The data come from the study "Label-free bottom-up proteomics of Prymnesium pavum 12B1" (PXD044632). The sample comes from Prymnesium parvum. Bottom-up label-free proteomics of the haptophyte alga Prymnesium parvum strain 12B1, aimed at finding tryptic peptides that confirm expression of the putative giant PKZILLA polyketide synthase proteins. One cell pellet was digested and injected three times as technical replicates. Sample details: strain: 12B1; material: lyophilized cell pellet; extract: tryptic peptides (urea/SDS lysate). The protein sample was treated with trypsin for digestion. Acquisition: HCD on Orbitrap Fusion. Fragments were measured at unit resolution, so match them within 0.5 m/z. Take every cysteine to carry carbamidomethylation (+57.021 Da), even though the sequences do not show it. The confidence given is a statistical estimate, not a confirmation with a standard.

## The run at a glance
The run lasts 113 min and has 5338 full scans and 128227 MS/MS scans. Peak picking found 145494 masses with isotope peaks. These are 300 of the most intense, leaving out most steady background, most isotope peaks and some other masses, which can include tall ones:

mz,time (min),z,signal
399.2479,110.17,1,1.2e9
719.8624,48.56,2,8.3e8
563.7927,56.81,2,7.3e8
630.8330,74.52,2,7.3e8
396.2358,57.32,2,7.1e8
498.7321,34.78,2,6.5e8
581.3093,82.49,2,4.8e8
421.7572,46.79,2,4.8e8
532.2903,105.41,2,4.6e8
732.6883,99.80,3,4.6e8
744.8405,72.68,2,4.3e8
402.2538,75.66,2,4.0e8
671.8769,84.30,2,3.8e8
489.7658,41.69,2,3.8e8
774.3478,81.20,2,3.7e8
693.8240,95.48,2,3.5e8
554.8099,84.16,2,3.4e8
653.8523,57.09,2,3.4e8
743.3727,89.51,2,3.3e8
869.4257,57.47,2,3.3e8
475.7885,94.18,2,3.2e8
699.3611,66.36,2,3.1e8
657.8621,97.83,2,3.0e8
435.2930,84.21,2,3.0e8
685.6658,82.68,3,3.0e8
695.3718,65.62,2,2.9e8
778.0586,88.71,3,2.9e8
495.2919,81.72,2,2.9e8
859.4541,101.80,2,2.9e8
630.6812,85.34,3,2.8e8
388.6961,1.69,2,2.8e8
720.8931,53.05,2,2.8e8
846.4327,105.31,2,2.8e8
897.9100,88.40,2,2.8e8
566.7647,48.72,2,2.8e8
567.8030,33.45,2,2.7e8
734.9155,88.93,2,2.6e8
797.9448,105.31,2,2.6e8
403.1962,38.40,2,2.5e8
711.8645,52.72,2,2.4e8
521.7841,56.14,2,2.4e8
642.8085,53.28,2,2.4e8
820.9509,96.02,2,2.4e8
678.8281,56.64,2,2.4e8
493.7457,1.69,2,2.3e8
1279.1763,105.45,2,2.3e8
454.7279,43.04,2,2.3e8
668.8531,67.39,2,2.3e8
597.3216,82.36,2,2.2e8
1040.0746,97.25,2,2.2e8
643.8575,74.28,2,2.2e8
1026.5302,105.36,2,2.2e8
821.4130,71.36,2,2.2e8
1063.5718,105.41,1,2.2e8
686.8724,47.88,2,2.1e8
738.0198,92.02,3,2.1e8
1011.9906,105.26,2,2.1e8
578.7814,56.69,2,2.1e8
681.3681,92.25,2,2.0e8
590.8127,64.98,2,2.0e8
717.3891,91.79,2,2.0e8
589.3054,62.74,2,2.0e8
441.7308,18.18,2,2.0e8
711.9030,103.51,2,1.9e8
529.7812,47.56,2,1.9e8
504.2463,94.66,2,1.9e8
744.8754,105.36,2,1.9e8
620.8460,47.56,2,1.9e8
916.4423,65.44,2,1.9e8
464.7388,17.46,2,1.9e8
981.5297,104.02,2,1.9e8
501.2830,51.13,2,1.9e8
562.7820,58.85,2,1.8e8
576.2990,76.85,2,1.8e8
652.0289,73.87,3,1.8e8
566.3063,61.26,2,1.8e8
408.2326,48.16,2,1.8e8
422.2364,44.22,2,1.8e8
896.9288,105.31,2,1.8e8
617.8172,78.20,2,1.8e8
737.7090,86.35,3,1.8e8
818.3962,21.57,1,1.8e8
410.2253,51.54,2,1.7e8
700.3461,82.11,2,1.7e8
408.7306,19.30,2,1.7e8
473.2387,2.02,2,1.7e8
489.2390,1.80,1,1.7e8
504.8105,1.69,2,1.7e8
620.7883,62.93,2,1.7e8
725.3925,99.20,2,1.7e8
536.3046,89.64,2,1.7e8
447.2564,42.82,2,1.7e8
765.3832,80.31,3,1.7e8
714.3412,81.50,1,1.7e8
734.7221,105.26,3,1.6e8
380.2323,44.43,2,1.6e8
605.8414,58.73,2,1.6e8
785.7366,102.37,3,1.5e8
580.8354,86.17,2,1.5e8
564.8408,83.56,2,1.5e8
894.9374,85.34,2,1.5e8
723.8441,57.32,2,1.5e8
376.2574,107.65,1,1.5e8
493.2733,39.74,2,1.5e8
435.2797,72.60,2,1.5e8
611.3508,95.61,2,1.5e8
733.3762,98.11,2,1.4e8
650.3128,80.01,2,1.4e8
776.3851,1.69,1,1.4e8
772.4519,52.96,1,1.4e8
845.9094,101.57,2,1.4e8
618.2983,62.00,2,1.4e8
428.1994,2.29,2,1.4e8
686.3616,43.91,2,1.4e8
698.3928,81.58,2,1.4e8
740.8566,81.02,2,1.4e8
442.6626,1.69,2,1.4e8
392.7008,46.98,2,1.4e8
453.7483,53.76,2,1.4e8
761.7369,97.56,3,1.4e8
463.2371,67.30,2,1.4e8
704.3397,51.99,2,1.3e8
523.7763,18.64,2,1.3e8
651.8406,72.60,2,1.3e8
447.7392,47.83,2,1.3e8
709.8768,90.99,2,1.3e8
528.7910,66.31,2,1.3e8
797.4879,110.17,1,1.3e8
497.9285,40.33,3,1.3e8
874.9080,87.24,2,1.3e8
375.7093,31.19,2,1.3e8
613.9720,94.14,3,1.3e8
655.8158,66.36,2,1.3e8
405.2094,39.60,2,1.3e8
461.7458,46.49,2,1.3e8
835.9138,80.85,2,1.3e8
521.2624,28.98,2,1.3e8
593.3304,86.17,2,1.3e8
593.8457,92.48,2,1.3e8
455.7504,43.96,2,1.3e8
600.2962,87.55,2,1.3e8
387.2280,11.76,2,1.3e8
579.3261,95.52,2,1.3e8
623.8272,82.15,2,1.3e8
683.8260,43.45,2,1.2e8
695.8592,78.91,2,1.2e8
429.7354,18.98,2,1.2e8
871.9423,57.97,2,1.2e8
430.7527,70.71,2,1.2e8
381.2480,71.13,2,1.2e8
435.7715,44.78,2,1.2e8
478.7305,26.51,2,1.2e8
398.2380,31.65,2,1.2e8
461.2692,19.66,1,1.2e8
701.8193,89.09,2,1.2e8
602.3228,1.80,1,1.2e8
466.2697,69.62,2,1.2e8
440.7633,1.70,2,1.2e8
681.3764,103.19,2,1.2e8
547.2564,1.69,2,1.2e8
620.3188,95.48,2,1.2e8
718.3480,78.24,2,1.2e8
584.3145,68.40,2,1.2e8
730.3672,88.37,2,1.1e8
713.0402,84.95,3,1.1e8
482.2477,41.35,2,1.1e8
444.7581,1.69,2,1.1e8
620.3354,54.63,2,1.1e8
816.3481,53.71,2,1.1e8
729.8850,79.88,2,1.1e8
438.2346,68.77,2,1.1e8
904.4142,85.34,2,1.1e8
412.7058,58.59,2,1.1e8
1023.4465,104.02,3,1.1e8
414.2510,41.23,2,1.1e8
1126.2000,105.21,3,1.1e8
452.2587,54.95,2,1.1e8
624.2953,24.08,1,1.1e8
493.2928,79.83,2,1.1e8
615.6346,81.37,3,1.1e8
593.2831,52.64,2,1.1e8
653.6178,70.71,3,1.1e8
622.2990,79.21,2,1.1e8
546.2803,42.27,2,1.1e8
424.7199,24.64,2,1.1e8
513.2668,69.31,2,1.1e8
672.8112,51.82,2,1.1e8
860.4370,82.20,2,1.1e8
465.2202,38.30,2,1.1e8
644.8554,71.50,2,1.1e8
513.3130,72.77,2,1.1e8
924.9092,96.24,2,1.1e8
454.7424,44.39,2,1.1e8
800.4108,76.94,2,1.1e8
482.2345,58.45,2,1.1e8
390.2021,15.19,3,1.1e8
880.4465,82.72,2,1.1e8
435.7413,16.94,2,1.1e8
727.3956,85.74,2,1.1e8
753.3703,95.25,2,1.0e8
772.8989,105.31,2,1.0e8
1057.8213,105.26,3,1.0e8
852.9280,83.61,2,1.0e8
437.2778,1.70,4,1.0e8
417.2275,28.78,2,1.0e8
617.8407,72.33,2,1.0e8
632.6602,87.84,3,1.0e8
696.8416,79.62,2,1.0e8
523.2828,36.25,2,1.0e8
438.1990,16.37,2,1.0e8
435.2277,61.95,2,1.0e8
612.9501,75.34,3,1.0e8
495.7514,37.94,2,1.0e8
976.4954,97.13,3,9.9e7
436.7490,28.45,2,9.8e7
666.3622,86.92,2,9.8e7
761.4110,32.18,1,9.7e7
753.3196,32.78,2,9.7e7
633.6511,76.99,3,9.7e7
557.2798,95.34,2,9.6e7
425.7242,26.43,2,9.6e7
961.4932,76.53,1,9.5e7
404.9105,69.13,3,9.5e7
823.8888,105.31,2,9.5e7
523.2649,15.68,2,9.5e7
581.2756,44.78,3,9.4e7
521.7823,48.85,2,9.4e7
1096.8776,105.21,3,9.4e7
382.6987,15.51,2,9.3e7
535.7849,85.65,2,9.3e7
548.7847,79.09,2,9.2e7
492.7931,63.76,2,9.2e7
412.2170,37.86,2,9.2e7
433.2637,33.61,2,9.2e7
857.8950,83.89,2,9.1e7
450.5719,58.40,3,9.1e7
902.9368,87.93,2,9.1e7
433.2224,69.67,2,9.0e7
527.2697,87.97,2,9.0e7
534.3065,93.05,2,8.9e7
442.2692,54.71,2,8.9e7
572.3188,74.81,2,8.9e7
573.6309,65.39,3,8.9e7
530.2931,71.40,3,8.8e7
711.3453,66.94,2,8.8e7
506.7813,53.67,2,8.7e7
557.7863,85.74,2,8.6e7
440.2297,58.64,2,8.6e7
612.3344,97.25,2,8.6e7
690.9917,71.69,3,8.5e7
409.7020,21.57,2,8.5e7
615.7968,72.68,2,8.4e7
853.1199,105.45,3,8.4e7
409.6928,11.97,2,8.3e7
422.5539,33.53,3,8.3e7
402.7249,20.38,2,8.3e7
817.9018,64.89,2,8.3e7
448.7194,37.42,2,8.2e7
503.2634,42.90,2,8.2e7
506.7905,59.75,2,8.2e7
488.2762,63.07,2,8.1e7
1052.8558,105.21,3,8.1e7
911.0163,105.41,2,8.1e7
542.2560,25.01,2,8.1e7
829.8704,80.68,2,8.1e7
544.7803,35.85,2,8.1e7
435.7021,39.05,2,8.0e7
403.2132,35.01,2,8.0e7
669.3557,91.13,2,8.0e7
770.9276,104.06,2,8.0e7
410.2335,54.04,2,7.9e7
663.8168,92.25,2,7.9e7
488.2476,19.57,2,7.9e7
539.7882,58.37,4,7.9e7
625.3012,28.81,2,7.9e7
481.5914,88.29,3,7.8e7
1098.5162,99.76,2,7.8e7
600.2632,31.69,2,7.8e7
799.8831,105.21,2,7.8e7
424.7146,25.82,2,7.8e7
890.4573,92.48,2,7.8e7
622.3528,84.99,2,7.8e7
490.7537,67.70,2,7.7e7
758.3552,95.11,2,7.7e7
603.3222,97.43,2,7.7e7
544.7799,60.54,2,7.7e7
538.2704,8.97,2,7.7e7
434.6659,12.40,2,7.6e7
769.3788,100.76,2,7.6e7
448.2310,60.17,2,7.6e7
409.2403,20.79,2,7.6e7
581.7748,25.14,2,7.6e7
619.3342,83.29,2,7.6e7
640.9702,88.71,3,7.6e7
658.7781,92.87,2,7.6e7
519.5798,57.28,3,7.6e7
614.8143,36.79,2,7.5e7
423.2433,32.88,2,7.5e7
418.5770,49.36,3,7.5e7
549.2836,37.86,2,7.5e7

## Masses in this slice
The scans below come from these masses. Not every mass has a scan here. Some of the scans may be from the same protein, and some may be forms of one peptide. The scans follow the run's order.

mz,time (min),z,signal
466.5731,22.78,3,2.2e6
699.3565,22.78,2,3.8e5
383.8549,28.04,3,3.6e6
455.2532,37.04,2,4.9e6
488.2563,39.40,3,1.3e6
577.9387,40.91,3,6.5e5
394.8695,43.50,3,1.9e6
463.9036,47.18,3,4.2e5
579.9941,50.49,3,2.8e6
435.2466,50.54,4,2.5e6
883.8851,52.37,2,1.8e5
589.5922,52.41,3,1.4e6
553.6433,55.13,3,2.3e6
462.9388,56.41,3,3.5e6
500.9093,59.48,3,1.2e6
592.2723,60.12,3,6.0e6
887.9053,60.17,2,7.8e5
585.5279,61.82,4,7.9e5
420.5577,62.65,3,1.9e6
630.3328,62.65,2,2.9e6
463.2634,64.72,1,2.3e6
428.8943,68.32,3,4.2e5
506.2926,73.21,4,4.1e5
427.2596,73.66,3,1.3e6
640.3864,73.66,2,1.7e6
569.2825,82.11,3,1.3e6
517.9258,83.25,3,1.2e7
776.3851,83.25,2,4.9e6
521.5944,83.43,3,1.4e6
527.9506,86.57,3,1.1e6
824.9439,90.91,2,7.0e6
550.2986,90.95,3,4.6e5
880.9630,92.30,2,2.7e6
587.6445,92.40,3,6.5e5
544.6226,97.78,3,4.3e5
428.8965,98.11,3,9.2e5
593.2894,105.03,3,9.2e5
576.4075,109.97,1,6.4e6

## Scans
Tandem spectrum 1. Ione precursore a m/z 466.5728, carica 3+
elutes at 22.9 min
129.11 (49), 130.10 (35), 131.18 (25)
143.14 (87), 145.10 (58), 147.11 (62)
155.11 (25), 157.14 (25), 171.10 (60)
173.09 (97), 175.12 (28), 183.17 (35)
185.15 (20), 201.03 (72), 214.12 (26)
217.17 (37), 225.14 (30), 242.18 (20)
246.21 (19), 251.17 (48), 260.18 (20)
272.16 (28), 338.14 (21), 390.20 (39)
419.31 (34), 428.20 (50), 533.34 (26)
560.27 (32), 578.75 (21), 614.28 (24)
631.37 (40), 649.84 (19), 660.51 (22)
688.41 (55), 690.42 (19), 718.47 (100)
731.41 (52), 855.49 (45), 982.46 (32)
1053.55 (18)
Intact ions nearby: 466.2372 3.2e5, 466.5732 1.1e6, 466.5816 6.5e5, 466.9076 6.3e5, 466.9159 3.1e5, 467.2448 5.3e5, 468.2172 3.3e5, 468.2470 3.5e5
Assignments:
145.10: b2
157.14: y1-H2O
175.12: y1
214.12: b3-H2O
272.16: y2-NH3 or b6++
390.20: y3
428.20: y8++
533.34: y10++
560.27: y5
614.28: y6-NH3
631.37: y6
718.47: y7
855.49: y8
Proposed peptides:
* SGSTPLHSAAVTNR - 99%

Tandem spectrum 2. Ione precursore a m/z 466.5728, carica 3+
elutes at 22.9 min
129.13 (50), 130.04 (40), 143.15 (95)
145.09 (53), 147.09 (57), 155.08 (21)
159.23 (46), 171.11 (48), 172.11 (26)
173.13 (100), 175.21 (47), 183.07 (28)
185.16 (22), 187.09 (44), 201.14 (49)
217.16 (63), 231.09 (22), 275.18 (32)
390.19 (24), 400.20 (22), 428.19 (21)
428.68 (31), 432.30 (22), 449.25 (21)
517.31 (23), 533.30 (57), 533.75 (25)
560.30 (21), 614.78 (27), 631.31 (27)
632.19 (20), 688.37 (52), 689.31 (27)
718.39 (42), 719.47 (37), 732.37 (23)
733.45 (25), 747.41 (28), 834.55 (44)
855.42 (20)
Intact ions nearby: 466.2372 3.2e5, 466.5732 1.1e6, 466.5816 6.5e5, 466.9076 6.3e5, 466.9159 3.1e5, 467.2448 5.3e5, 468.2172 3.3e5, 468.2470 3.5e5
The same precursor as scan 1 and at about the same time. Recurring here: that scan's y1, y3, y5, y6, y7, y8, y8++ and y10++.
Assignments:
145.09: b2
175.21: y1
390.19: y3
428.68: y8++
533.30: y10++
560.30: y5
631.31: y6
718.39: y7
855.42: y8
Proposed peptides:
* SGSTPLHSAAVTNR - 99%

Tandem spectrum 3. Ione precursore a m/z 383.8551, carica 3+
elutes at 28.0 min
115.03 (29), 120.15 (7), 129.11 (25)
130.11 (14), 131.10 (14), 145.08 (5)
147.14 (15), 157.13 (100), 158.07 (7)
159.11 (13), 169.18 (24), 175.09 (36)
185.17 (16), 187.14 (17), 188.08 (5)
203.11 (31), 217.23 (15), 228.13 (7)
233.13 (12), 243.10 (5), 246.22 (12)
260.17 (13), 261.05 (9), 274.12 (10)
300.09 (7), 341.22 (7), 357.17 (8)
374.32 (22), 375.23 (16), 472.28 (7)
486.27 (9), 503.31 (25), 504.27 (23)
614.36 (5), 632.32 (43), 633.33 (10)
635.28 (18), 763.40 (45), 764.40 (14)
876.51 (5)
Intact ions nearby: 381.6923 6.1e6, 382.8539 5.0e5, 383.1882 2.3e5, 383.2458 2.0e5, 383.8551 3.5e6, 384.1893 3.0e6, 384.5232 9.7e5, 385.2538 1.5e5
Assignments:
129.11: y1-H2O
147.14: y1
175.09: a2
203.11: b2
246.22: a3
274.12: b3
357.17: y3-NH3
374.32: y3
486.27: y4-NH3
503.31: y4
614.36: y5-H2O
632.32: y5
633.33: y5 13C
763.40: y6
764.40: y6 13C
876.51: y7
Proposed peptides:
* SDALMEEARK - 99%

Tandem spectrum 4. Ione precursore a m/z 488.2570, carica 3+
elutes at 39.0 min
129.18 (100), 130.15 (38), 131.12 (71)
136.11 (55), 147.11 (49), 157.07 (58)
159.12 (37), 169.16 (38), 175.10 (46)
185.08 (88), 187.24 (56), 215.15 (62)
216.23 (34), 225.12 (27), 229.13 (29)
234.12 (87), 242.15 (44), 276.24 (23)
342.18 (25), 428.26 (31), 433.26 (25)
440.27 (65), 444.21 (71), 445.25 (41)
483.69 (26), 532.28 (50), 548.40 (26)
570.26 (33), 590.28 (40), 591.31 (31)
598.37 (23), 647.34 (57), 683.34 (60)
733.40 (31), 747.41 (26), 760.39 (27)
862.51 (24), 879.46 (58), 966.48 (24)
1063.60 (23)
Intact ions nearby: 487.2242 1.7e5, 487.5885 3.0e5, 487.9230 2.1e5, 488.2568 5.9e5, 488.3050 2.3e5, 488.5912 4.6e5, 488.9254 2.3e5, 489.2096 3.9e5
Assignments:
157.07: y1-H2O
175.10: y1
225.12: b2-NH3
242.15: b2
342.18: y5++
433.26: y3
440.27: y7++
483.69: y8++
532.28: y9++
570.26: y4
683.34: y5
862.51: y7-NH3
879.46: y7
966.48: y8
1063.60: y9
Proposed peptides:
* LQSAPSPVLHEER - 99%

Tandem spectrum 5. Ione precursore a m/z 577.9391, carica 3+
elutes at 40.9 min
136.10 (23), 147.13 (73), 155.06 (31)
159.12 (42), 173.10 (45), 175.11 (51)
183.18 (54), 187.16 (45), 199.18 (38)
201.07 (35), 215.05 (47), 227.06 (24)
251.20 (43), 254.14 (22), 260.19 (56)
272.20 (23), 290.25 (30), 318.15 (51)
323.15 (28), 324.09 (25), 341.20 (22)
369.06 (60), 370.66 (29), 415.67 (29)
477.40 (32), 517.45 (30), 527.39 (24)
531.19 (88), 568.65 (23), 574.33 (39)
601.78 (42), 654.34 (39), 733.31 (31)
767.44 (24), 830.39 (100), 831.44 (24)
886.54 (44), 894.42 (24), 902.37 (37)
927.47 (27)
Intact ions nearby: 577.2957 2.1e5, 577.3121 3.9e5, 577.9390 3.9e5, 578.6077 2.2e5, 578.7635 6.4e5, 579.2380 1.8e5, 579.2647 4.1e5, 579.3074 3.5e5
Assignments:
175.11: y1
251.20: b2
272.20: y2-H2O
290.25: y2
415.67: y8++
531.19: y5 or y10++
574.33: b5
601.78: b11++
733.31: y7
830.39: y8
902.37: b8
Proposed peptides:
* IHPEPPCAPTTPSGDR - 99%

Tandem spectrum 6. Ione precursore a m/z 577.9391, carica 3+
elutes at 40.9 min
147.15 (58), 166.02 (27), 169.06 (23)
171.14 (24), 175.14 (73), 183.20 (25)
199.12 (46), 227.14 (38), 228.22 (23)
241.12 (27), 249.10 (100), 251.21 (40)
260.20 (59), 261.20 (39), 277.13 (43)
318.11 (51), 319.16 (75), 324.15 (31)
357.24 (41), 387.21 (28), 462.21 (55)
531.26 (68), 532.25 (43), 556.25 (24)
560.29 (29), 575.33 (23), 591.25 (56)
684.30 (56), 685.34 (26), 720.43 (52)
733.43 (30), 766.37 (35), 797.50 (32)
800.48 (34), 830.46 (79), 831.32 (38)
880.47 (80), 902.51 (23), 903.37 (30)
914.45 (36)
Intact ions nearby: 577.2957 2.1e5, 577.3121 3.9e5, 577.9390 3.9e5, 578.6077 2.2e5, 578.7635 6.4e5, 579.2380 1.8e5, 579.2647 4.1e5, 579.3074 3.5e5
The same precursor as scan 5 and at about the same time. Recurring here: that scan's b2, b8, y1, y7 and y8.
Assignments:
175.14: y1
251.21: b2
531.26: y5
556.25: b5-H2O
733.43: y7
830.46: y8
902.51: b8
Proposed peptides:
* IHPEPPCAPTTPSGDR - 90%

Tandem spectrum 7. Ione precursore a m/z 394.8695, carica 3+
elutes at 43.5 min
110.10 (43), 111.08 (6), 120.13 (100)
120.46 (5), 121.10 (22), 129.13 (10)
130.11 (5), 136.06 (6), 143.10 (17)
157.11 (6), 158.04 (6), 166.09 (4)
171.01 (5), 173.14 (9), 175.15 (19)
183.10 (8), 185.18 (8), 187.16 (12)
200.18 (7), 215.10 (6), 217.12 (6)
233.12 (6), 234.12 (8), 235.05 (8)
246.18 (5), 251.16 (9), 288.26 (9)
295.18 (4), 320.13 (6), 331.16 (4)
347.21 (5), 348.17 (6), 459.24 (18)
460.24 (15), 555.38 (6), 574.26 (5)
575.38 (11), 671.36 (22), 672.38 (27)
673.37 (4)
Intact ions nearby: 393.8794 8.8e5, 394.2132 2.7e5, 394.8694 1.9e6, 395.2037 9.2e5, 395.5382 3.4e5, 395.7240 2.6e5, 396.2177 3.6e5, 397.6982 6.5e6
Assignments: none
Proposed peptides: unassigned

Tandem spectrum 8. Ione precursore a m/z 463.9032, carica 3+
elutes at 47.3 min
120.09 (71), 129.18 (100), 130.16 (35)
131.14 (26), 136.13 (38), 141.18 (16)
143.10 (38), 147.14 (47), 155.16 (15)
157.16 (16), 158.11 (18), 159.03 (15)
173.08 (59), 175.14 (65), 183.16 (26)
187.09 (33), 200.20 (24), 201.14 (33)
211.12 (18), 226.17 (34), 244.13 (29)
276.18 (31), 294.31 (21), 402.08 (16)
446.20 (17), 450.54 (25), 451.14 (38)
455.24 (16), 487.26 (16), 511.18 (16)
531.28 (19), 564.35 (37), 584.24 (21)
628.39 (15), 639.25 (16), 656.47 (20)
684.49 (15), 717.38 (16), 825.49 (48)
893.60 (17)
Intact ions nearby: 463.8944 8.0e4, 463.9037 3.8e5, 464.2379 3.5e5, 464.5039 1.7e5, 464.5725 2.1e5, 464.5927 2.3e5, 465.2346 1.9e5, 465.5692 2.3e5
Assignments: none
Proposed peptides: unidentified

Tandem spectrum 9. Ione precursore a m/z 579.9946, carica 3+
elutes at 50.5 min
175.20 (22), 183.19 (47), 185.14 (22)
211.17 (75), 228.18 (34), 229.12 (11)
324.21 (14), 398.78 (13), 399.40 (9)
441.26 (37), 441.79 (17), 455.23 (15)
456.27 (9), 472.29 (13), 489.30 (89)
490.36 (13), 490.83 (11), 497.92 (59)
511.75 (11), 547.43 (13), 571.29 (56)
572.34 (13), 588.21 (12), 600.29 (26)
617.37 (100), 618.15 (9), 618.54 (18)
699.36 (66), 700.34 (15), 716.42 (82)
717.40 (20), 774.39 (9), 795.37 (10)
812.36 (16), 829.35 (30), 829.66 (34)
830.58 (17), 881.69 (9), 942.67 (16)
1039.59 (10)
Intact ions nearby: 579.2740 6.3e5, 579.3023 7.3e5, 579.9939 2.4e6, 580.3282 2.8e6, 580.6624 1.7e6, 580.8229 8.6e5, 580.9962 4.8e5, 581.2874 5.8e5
Assignments:
175.20: y1
211.17: b2-NH3
228.18: b2
398.78: b7++
455.23: b8++
489.30: y5
490.36: y5 13C
571.29: b5
572.34: b5 13C
600.29: y6-NH3
617.37: y6
699.36: b6
700.34: b6 13C
716.42: y7
717.40: y7 13C
829.66: y8
830.58: y8 13C
942.67: y9
1039.59: y10
Proposed peptides:
* ARPMDKPILVQGGSLR - 99%

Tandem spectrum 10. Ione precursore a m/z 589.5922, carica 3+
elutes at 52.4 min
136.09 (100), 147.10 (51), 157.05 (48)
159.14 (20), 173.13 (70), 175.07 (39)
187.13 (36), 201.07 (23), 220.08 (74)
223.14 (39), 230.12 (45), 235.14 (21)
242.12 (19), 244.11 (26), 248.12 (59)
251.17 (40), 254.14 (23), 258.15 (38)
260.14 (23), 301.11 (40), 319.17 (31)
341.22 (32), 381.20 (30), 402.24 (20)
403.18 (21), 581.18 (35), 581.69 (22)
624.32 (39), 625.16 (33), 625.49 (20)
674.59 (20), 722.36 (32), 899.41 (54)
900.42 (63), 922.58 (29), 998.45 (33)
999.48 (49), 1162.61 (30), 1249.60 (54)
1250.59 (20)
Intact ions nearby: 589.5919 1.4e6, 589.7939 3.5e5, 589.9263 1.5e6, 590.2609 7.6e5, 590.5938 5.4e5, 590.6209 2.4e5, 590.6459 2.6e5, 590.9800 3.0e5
Assignments:
136.09: imm(Y)
147.10: y1
220.08: a2
248.12: b2
260.14: b5++
319.17: b3
381.20: y3
402.24: b4-H2O
403.18: b4-NH3
581.18: y9++
624.32: y5
674.59: y11++
722.36: y6-NH3
899.41: y7
998.45: y8
Proposed peptides:
* CSATVSYVCDKDSFK - 99%

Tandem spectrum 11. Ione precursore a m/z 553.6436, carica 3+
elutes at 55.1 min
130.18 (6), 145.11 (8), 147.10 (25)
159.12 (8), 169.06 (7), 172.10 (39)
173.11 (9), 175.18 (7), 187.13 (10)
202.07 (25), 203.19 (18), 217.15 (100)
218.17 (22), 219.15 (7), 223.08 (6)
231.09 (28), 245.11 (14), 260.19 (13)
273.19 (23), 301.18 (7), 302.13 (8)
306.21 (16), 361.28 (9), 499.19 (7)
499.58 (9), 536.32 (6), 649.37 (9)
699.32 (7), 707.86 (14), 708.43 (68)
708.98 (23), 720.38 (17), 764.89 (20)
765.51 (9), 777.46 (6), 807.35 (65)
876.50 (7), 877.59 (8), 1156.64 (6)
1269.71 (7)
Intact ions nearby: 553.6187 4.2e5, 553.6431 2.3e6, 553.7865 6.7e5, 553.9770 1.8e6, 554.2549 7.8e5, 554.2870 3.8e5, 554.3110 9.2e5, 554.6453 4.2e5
Assignments:
130.18: y1-NH3
147.10: y1
187.13: b4++
217.15: a2
245.11: b2
260.19: y2
302.13: b3
361.28: y3
499.19: b10++
707.86: y15++
764.89: y16++
1269.71: y13-NH3
Proposed peptides:
* MLGATVRPVASGSATLK - 90%

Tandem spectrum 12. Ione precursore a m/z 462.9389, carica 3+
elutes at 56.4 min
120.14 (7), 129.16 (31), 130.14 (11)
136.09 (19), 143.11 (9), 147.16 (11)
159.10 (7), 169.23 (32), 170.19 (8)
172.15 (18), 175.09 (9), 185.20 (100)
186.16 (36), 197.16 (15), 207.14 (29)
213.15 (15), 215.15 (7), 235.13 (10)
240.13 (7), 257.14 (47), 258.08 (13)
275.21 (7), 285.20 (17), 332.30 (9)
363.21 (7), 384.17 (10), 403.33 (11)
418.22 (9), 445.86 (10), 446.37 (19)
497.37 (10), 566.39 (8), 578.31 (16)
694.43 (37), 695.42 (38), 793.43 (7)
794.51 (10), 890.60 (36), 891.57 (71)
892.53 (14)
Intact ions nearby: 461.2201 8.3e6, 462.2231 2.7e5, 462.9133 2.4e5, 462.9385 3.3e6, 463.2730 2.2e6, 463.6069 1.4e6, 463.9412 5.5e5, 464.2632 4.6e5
Assignments:
129.16: y1-H2O
136.09: imm(Y)
147.16: y1
185.20: a2
213.15: b2
275.21: y2
332.30: y3
384.17: b5
403.33: y4
445.86: y9++
497.37: b6
566.39: y5
694.43: y7
793.43: y8
890.60: y9
Proposed peptides:
* VIGGGLPVGAYAGKK - 99%

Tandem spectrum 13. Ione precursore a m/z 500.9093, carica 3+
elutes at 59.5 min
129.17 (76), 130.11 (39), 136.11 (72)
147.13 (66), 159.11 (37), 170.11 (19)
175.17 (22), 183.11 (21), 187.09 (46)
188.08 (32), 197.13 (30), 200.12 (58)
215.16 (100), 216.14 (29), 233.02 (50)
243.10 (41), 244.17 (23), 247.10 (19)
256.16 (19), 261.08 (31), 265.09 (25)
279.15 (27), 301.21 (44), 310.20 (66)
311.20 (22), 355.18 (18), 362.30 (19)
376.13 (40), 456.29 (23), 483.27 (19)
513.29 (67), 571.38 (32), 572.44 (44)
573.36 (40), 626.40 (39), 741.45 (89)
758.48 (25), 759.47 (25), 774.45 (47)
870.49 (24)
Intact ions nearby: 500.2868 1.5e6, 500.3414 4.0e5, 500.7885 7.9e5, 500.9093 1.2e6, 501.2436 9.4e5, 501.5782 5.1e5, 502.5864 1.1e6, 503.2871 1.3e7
Assignments:
129.17: y1-H2O
136.11: imm(Y)
147.13: y1
215.16: a2
243.10: b2
310.20: y2
Proposed peptides:
* IEYDADQLKDYK - 90%

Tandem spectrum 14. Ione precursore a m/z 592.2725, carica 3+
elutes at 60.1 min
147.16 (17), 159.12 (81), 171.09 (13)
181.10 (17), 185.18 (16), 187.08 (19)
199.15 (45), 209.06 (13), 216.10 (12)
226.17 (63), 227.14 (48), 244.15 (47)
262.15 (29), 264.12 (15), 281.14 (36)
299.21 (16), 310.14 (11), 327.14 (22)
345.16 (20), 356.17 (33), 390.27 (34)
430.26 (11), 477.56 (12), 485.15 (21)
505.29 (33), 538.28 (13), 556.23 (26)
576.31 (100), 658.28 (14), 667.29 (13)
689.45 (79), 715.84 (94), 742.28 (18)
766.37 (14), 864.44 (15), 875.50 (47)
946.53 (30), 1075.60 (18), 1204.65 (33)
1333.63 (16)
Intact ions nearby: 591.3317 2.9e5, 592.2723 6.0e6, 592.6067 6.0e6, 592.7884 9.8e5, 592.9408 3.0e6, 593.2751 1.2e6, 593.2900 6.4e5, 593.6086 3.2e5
Assignments:
147.16: y1
159.12: imm(W)
216.10: a2
226.17: b2-H2O
244.15: b2
262.15: y2
327.14: b3-H2O
345.16: b3
390.27: y3
477.56: y12+++
505.29: y4
538.28: y9++
576.31: y5
658.28: y11-H2O++
667.29: y11++
689.45: y6
715.84: y12++
766.37: y13++
875.50: y7
946.53: y8
1075.60: y9
1204.65: y10
1333.63: y11
Proposed peptides:
* ENTPEEEAWLADKDK - 99%

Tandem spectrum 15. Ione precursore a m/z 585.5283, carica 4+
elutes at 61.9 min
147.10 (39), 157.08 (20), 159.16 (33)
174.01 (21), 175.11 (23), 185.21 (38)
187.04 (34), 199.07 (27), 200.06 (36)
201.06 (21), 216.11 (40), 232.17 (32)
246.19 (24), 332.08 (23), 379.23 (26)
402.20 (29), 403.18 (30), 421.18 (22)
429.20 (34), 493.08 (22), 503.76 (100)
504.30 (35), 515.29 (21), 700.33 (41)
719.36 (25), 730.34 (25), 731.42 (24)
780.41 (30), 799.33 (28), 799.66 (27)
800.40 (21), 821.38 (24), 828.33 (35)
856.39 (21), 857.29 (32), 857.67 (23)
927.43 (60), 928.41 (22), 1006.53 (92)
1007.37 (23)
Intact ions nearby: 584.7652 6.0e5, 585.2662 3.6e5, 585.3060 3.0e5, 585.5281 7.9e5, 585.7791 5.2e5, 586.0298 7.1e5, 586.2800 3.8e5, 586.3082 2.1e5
Assignments:
147.10: y1
159.16: a2
187.04: b2
216.11: a3
503.76: y9++
700.33: b7
780.41: y7
799.33: b8
927.43: b9
928.41: b9 13C
1006.53: y9
1007.37: y9 13C
Proposed peptides:
* VSGDHFGVQVSGYPEGHPDNIK - 90%

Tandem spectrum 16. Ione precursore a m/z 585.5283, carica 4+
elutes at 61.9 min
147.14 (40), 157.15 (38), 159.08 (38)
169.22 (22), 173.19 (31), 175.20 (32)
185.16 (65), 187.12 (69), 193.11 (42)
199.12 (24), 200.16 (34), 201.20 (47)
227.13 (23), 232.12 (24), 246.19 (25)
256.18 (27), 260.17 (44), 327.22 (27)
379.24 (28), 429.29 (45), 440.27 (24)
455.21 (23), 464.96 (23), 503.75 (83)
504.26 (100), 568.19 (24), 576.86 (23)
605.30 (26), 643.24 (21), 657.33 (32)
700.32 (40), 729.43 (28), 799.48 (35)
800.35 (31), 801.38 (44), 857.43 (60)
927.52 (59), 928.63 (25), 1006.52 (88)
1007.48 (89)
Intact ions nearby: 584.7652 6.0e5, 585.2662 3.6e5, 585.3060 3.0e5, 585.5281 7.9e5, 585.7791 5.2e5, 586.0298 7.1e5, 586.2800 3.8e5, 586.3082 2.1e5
The same precursor as scan 15 and at about the same time. The peaks in common include scan 15's b2, b7, b8, b9, y1, y9 and y9++.
Assignments:
147.14: y1
159.08: a2
169.22: b2-H2O
187.12: b2
227.13: b3-NH3
260.17: y2
455.21: y8++ or b9-H2O++
503.75: y9++
576.86: b12-H2O++
643.24: b6
657.33: y12++
700.32: b7
799.48: b8
927.52: b9
928.63: b9 13C
1006.52: y9
Proposed peptides:
* VSGDHFGVQVSGYPEGHPDNIK - 90%

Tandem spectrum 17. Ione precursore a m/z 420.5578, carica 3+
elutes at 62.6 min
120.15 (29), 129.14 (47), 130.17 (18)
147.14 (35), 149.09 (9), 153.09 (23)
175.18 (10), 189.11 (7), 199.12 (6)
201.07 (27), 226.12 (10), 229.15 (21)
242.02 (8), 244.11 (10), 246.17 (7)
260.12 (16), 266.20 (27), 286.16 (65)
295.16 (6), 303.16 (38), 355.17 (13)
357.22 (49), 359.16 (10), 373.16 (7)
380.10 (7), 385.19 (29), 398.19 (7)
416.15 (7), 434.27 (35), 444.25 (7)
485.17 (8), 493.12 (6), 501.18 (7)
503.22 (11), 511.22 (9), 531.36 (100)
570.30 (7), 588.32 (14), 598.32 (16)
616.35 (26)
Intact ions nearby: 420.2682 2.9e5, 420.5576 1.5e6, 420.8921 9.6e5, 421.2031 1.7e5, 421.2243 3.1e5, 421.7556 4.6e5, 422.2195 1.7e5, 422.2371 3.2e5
Assignments:
129.14: y1-H2O
147.14: y1
226.12: b2-H2O
229.15: y2-NH3
244.11: b2
246.17: y2
266.20: y5++
286.16: y3-NH3
303.16: y3
359.16: b3
398.19: b4-H2O
416.15: b4
434.27: y4
485.17: b5-H2O
503.22: b5
531.36: y5
598.32: b6-H2O
616.35: b6
Proposed peptides:
* DKDGSLLPMGVK - 99%

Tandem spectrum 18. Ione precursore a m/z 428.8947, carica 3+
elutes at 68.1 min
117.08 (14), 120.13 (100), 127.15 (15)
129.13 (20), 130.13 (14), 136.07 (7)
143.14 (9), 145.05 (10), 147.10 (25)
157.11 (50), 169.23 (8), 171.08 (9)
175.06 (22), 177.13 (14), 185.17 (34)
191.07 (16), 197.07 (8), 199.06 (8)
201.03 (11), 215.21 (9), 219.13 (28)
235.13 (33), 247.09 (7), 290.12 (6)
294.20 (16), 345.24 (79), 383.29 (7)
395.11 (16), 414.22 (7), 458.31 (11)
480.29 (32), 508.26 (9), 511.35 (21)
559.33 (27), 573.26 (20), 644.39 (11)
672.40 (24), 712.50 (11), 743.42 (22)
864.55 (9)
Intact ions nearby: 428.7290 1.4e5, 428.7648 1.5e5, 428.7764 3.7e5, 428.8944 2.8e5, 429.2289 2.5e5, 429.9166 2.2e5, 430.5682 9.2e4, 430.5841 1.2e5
Assignments:
120.13: imm(F)
129.13: y1-H2O
147.10: y1
191.07: a2
201.03: b2-H2O
219.13: b2
290.12: b3
383.29: y3
480.29: y4
511.35: b10-H2O++
864.55: y8
Proposed peptides:
* FAAMAEALPHVK - 98%

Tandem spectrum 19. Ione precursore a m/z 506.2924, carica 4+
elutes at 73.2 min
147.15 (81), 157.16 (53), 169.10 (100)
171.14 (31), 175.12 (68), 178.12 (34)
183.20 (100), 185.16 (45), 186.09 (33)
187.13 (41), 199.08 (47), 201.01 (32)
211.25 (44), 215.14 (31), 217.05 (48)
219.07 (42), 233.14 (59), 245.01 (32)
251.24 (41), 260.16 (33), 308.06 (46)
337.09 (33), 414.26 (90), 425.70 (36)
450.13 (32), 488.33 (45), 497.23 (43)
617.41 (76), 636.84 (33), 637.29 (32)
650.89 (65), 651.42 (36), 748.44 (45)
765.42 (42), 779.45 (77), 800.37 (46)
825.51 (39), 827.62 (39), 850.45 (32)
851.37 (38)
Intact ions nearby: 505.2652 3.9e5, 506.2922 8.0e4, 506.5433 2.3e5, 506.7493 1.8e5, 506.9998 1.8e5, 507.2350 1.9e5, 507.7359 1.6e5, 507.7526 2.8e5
Assignments:
157.16: b2 or y1-H2O
175.12: y1
183.20: b4++
748.44: b8
779.45: y7
850.45: y8
Proposed peptides:
* VGAHALAQPTLLAPTHLGVR - 90%

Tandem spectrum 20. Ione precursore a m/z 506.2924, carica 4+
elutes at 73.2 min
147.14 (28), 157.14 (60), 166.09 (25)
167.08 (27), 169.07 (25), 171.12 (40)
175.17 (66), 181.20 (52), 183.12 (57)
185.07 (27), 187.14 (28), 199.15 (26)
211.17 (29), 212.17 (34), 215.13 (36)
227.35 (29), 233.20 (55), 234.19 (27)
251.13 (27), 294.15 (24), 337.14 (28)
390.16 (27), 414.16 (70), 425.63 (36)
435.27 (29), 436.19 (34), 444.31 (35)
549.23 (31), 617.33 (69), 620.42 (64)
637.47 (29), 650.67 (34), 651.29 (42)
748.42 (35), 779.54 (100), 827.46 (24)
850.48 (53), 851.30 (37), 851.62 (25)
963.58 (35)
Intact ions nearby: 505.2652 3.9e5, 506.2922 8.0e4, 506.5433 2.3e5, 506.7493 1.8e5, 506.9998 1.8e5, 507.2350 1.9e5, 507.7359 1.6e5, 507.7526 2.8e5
Same precursor as scan 19 and at about the same time. Recurring here: scan 19's b4++, b8, y1, y7 and y8.
Assignments:
157.14: b2
166.09: y3++
175.17: y1
183.12: b4++
211.17: b3-NH3
337.14: a4
390.16: y7++
425.63: y12+++ or y8++
436.19: b5
444.31: y4
549.23: b6
620.42: b7
748.42: b8
779.54: y7
827.46: b9-H2O
850.48: y8
851.30: y8 13C
963.58: y9
Proposed peptides:
* VGAHALAQPTLLAPTHLGVR - 99%

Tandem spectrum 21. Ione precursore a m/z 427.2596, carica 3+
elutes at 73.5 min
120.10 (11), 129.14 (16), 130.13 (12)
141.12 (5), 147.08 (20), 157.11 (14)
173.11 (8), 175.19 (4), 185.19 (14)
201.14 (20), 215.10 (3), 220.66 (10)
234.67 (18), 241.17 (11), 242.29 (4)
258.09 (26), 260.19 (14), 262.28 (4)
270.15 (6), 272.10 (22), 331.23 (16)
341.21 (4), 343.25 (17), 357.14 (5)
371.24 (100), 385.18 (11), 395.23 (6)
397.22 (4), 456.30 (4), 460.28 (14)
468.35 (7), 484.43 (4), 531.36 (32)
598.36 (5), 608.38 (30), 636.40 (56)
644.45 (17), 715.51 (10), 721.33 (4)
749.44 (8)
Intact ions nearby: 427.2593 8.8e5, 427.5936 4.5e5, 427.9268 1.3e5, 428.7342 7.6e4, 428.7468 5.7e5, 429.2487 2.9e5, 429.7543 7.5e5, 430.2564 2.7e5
Assignments:
129.14: y1-H2O
147.08: y1
234.67: b4++
241.17: b2-NH3
258.09: b2
260.19: y2
331.23: y3
343.25: a3
371.24: b3
460.28: y4
468.35: b4
531.36: y5
636.40: b6
644.45: y6
715.51: y7
749.44: b7
Proposed peptides:
* TRIPPALAEALK - 99%

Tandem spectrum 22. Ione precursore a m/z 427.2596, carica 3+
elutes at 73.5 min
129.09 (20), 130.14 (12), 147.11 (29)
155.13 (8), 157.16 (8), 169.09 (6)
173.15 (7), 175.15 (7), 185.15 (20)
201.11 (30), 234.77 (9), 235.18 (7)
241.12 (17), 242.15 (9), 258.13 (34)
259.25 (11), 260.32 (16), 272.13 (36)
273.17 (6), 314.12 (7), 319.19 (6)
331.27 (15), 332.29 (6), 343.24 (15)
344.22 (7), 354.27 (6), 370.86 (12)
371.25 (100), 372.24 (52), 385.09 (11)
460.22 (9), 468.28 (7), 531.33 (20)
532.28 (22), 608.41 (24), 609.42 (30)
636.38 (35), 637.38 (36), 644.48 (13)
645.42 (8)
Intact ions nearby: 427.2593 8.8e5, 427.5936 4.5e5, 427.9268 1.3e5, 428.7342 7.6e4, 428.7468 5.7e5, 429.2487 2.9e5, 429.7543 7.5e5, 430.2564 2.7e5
The same precursor as scan 21 and at about the same time. The peaks in common include scan 21's b4++, b6, y1, y2, y3, y4, y5 and y6.
Assignments:
129.09: y1-H2O
147.11: y1
234.77: b4++
241.12: b2-NH3
258.13: b2
260.32: y2
319.19: b6++
331.27: y3
343.24: a3
354.27: b3-NH3
371.25: b3
460.22: y4
468.28: b4
531.33: y5
636.38: b6
644.48: y6
Proposed peptides:
* TRIPPALAEALK - 99%

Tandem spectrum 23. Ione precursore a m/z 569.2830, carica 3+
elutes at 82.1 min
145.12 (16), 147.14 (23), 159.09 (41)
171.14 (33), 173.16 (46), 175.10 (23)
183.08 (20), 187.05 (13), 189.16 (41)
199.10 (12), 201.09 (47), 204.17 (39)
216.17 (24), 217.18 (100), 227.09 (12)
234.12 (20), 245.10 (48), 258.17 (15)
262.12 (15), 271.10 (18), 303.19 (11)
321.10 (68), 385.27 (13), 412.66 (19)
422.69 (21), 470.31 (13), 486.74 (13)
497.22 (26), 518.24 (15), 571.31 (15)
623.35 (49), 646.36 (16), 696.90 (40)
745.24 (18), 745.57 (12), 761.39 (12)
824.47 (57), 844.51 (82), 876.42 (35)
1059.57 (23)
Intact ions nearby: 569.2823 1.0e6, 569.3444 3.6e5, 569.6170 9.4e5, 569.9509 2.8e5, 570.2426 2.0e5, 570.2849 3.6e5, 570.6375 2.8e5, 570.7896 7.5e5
Assignments:
147.14: y1
159.09: imm(W)
187.05: y2-NH3
189.16: a2
199.10: b2-H2O
204.17: y2
217.18: b2
303.19: y3
422.69: y8++ or b7-H2O++
486.74: y9++
623.35: y11++
696.90: y12++
745.24: y13++
844.51: y8
1059.57: y10
Proposed peptides:
* TDPFWSKPESDLVGK - 99%

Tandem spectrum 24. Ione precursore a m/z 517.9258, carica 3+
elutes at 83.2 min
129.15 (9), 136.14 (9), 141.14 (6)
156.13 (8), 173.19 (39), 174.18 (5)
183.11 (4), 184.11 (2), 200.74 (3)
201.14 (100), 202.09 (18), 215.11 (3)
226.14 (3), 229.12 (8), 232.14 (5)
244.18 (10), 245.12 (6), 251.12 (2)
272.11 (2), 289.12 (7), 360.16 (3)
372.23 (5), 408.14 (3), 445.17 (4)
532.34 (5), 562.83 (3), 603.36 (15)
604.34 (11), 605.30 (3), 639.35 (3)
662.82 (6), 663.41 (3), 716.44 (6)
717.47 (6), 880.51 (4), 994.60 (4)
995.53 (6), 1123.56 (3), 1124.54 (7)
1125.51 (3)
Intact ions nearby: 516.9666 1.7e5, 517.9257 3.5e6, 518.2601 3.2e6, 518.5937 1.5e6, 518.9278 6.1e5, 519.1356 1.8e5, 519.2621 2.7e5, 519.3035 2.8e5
Assignments:
129.15: y1-H2O
136.14: imm(Y)
201.14: a2
226.14: y2-H2O
229.12: b2
244.18: y2
372.23: y3
532.34: y4
603.36: y5
662.82: y11++
716.44: y6
994.60: y8
1123.56: y9
Proposed peptides:
* DISLEDYIACKPK - 99%

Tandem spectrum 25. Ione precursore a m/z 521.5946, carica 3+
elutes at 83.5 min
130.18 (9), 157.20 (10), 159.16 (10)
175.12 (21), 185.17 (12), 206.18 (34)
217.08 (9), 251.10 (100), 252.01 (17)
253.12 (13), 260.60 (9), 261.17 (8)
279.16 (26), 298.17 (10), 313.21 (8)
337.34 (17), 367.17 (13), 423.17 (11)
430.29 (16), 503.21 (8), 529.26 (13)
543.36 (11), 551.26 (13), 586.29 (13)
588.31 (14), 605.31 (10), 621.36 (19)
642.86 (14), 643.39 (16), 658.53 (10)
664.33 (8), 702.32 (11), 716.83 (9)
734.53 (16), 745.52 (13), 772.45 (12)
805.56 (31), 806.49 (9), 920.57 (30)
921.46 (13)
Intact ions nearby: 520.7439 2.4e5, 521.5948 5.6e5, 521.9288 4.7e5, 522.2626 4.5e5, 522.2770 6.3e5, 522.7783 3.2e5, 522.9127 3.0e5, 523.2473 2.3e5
Assignments:
157.20: y1-H2O
175.12: y1
251.10: a2
261.17: b2-H2O
279.16: b2
423.17: y3 or y12-H2O+++
529.26: y9++
586.29: y11++
621.36: y5
642.86: y12++
643.39: b6
734.53: y6
805.56: y7
806.49: y7 13C
920.57: y8
921.46: y8 13C
Proposed peptides:
* MFLGGHDALTPTFR - 99%

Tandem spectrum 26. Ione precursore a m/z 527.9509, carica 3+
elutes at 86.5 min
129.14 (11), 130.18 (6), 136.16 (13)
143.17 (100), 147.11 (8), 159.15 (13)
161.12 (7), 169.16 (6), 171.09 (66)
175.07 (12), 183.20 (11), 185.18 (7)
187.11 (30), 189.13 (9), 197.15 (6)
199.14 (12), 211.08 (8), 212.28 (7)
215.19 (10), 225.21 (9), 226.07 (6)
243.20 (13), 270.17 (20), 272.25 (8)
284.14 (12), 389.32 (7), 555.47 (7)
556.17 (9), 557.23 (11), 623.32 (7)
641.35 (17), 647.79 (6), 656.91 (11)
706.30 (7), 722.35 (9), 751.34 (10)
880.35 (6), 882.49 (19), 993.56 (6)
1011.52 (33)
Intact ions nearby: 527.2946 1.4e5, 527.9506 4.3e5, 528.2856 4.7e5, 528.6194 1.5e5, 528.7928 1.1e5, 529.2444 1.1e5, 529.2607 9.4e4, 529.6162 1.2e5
Assignments:
143.17: a2
171.09: b2
243.20: y2-H2O
270.17: b3
389.32: y3
623.32: y5-H2O
641.35: y5
647.79: y12-H2O++
656.91: y12++
706.30: y13++
882.49: y8
993.56: y9-H2O
1011.52: y9
Proposed peptides:
* AVVSTIEGALHDKEL - 90%

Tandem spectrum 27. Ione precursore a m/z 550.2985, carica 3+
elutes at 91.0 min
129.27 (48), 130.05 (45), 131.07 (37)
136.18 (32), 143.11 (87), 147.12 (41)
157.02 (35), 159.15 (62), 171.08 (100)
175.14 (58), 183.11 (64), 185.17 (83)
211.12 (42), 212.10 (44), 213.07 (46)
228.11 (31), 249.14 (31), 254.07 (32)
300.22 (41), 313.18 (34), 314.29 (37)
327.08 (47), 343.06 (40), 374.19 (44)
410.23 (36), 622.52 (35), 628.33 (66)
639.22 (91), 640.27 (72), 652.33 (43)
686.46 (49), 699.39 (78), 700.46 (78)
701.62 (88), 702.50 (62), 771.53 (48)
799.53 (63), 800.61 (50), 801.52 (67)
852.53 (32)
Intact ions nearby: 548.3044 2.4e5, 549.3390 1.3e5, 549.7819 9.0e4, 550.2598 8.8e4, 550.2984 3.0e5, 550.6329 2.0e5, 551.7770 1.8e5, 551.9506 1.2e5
Assignments:
147.12: y1
212.10: b2
327.08: b3
639.22: b6
Proposed peptides:
* NPDPSQPLVGVADIVK - 90%

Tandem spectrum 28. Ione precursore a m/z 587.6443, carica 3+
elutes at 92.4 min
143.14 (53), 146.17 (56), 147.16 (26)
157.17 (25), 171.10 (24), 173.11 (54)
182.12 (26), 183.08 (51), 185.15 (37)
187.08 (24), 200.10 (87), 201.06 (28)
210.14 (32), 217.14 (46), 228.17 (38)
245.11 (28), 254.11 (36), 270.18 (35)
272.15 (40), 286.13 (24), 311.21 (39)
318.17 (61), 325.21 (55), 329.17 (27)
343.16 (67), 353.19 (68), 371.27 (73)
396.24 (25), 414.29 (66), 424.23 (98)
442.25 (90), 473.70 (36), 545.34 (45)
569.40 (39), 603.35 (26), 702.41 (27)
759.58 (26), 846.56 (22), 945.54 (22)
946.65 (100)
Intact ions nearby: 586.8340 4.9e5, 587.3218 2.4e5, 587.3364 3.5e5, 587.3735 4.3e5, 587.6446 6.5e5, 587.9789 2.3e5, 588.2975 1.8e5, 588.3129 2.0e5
Assignments:
143.14: a2
171.10: b2
424.23: b5-H2O or y8++
442.25: b5
545.34: y5
759.58: y7
846.56: y8
Proposed peptides:
* AVPSSDSAEASTLLATIK - 90%

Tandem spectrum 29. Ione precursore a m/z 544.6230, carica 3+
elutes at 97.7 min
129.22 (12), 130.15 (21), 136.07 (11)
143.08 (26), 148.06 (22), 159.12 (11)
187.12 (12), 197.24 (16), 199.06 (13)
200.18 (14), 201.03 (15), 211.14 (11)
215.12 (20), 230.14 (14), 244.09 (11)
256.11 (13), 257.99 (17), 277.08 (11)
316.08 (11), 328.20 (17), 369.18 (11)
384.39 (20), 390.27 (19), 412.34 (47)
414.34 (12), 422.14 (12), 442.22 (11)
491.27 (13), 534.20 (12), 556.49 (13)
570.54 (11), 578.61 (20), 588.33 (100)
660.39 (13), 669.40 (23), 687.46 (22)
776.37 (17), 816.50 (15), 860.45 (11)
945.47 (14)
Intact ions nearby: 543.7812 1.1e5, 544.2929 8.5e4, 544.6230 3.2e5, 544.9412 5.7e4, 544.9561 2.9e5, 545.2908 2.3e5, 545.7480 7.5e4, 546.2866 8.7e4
Assignments:
130.15: y1-NH3
159.12: imm(W)
390.27: y3
412.34: b4
491.27: y4
588.33: y5
669.40: b6
687.46: y6
816.50: y7 or b7
945.47: b8
Proposed peptides:
* KLGIPCFEVPTGWK - 99%

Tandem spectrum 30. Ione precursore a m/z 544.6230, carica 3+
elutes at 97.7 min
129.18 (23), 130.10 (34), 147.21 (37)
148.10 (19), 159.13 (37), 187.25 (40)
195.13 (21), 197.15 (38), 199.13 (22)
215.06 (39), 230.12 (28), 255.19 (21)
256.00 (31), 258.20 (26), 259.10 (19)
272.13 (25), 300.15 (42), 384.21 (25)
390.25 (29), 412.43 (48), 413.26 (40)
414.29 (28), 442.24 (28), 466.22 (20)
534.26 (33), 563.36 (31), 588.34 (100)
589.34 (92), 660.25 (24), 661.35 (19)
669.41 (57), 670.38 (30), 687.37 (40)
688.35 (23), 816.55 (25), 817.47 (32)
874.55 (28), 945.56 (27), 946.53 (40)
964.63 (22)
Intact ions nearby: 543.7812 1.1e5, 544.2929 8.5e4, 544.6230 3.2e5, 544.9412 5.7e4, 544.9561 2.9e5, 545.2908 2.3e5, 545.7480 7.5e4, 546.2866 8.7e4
Same precursor as scan 29 and at about the same time. Recurring here: scan 29's b4, b6, b8, y3, y5 and y6.
Assignments:
129.18: y1-H2O
130.10: y1-NH3
147.21: y1
159.13: imm(W)
255.19: b5++
390.25: y3
412.43: b4
588.34: y5
669.41: b6
687.37: y6
688.35: y6 13C
816.55: y7 or b7
945.56: b8
Proposed peptides:
* KLGIPCFEVPTGWK - 99%

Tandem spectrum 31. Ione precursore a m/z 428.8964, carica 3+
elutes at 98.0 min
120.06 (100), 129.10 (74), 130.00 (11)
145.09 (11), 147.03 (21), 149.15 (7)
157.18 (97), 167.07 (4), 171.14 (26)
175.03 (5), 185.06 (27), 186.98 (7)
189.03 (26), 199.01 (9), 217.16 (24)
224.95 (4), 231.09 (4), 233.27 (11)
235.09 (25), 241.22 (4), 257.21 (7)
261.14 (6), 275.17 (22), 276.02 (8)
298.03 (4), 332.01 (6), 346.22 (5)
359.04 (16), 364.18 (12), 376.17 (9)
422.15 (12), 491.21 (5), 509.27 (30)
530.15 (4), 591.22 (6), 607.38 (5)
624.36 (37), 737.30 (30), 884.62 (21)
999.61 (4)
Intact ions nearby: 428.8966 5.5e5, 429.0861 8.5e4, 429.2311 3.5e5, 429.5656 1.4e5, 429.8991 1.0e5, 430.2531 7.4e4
Assignments:
120.06: imm(F)
129.10: y1-H2O
147.03: y1
157.18: a2
167.07: b2-H2O
185.06: b2
257.21: y2-H2O
275.17: y2
422.15: y3
509.27: y4
530.15: b5-H2O
624.36: y5
737.30: y6
884.62: y7
999.61: y8
Proposed peptides:
* ALTDFLDSFKK - 99%

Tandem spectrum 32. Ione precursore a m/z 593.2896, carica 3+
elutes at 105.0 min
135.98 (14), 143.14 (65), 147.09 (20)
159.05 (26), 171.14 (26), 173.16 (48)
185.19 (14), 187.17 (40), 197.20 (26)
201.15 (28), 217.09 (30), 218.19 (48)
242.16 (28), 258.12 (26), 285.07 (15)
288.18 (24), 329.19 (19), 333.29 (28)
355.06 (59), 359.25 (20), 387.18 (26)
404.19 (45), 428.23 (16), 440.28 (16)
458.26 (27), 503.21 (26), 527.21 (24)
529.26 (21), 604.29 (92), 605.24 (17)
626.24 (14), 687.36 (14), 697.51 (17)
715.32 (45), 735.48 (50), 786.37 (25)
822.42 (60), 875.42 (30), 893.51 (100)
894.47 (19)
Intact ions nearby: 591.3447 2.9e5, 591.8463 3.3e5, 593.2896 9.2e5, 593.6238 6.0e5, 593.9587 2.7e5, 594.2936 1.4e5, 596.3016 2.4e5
Assignments:
143.14: b2
147.09: y1
201.15: y2-NH3
218.19: y2
242.16: b3
329.19: b4
333.29: y3
387.18: y4-NH3
404.19: y4
440.28: b5-H2O
458.26: b5
503.21: y5
529.26: b6
604.29: y6
605.24: y6 13C
687.36: a8
715.32: b8
735.48: y7
786.37: b9
822.42: y8
875.42: y9-H2O
893.51: y9
894.47: y9 13C
Proposed peptides:
* AAVSEAADAVASMTVADAK - 99%

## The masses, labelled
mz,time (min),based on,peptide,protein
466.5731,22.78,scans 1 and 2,SGSTPLHSAAVTNR,Uncharacterized protein (A0AB34JDD2)
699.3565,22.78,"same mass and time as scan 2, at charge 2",SGSTPLHSAAVTNR,Uncharacterized protein (A0AB34JDD2)
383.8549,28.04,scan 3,SDALMEEARK,"glutamate-1-semialdehyde 2,1-aminomutase (A0AB34IPD1)"
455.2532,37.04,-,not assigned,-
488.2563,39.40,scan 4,LQSAPSPVLHEER,PH domain-containing protein (A0AB34JZF2)
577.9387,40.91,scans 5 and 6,IHPEPPCAPTTPSGDR,GS catalytic domain-containing protein (A0AB34ISR6)
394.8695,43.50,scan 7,not assigned,-
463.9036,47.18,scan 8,not assigned,-
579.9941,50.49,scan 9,ARPMDKPILVQGGSLR,Uncharacterized protein (A0AB34JMS8)
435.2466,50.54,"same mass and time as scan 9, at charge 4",ARPMDKPILVQGGSLR,Uncharacterized protein (A0AB34JMS8)
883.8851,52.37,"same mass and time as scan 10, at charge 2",CSATVSYVCDKDSFK,Uncharacterized protein (A0AB34JAR8)
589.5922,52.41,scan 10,CSATVSYVCDKDSFK,Uncharacterized protein (A0AB34JAR8)
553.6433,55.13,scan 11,MLGATVRPVASGSATLK,Tryptophan synthase (A0AB34J0V0)
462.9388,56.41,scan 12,VIGGGLPVGAYAGKK,"glutamate-1-semialdehyde 2,1-aminomutase (A0AB34IPD1)"
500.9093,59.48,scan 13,IEYDADQLKDYK,RNA helicase (A0AB34JBI8)
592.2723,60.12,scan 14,ENTPEEEAWLADKDK,Uncharacterized protein (A0AB34JKP4)
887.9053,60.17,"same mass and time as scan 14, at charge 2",ENTPEEEAWLADKDK,Uncharacterized protein (A0AB34JKP4)
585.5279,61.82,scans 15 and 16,VSGDHFGVQVSGYPEGHPDNIK,Adenosylhomocysteinase (A0AB34J6W0)
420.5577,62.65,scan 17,DKDGSLLPMGVK,10 kDa chaperonin (A0AB34IQD4)
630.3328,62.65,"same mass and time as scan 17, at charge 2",DKDGSLLPMGVK,10 kDa chaperonin (A0AB34IQD4)
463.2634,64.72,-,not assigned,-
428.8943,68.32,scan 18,FAAMAEALPHVK,Thioredoxin domain-containing protein (A0AB34JUF4)
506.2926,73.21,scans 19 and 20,VGAHALAQPTLLAPTHLGVR,S1 motif domain-containing protein (A0AB34K8C1)
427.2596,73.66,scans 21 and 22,TRIPPALAEALK,Adenosylhomocysteinase (A0AB34J6W0)
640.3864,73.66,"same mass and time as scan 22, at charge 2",TRIPPALAEALK,Adenosylhomocysteinase (A0AB34J6W0)
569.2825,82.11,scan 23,TDPFWSKPESDLVGK,Kinesin motor domain-containing protein (A0AB34K2N5)
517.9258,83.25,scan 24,DISLEDYIACKPK,Small ribosomal subunit protein uS7 domain-containing protein (A0AB34IPS4)
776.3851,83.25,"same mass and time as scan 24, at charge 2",DISLEDYIACKPK,Small ribosomal subunit protein uS7 domain-containing protein (A0AB34IPS4)
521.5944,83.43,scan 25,MFLGGHDALTPTFR,Vacuolar protein sorting-associated protein 26 (A0AB34K544)
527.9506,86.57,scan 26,AVVSTIEGALHDKEL,Peptidylprolyl isomerase (A0AB34II69)
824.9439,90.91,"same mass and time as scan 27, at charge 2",NPDPSQPLVGVADIVK,"phosphoglucomutase (alpha-D-glucose-1,6-bisphosphate-dependent) (A0AB34J0L0)"
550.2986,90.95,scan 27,NPDPSQPLVGVADIVK,"phosphoglucomutase (alpha-D-glucose-1,6-bisphosphate-dependent) (A0AB34J0L0)"
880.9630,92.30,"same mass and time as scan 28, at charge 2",AVPSSDSAEASTLLATIK,peptidylprolyl isomerase (A0AB34JJ14)
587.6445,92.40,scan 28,AVPSSDSAEASTLLATIK,peptidylprolyl isomerase (A0AB34JJ14)
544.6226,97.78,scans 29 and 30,KLGIPCFEVPTGWK,"phosphoglucomutase (alpha-D-glucose-1,6-bisphosphate-dependent) (A0AB34J0L0)"
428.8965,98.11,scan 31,ALTDFLDSFKK,GS catalytic domain-containing protein (A0AB34ISR6)
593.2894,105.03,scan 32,AAVSEAADAVASMTVADAK,RRM domain-containing protein (A0AB34IIF3)
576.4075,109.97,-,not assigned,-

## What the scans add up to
- Scans 3 and 12: 2 peptides of glutamate-1-semialdehyde 2,1-aminomutase (AB1Y20_012004, A0AB34IPD1). These scans cover residues 39-48 and 301-315 of its 460 residues.
- Scans 5, 6 and 31: 2 peptides of GS catalytic domain-containing protein (AB1Y20_008876, A0AB34ISR6). These scans cover residues 16-31 and 439-449 of its 750 residues.
- Scans 15, 16, 21 and 22: 2 peptides of Adenosylhomocysteinase (AB1Y20_002064, A0AB34J6W0). These scans cover residues 186-207 and 306-317 of its 882 residues.
- Scans 27, 29 and 30: 2 peptides of phosphoglucomutase (alpha-D-glucose-1,6-bisphosphate-dependent) (AB1Y20_004914, A0AB34J0L0). These scans cover residues 379-392 and 448-463 of its 605 residues.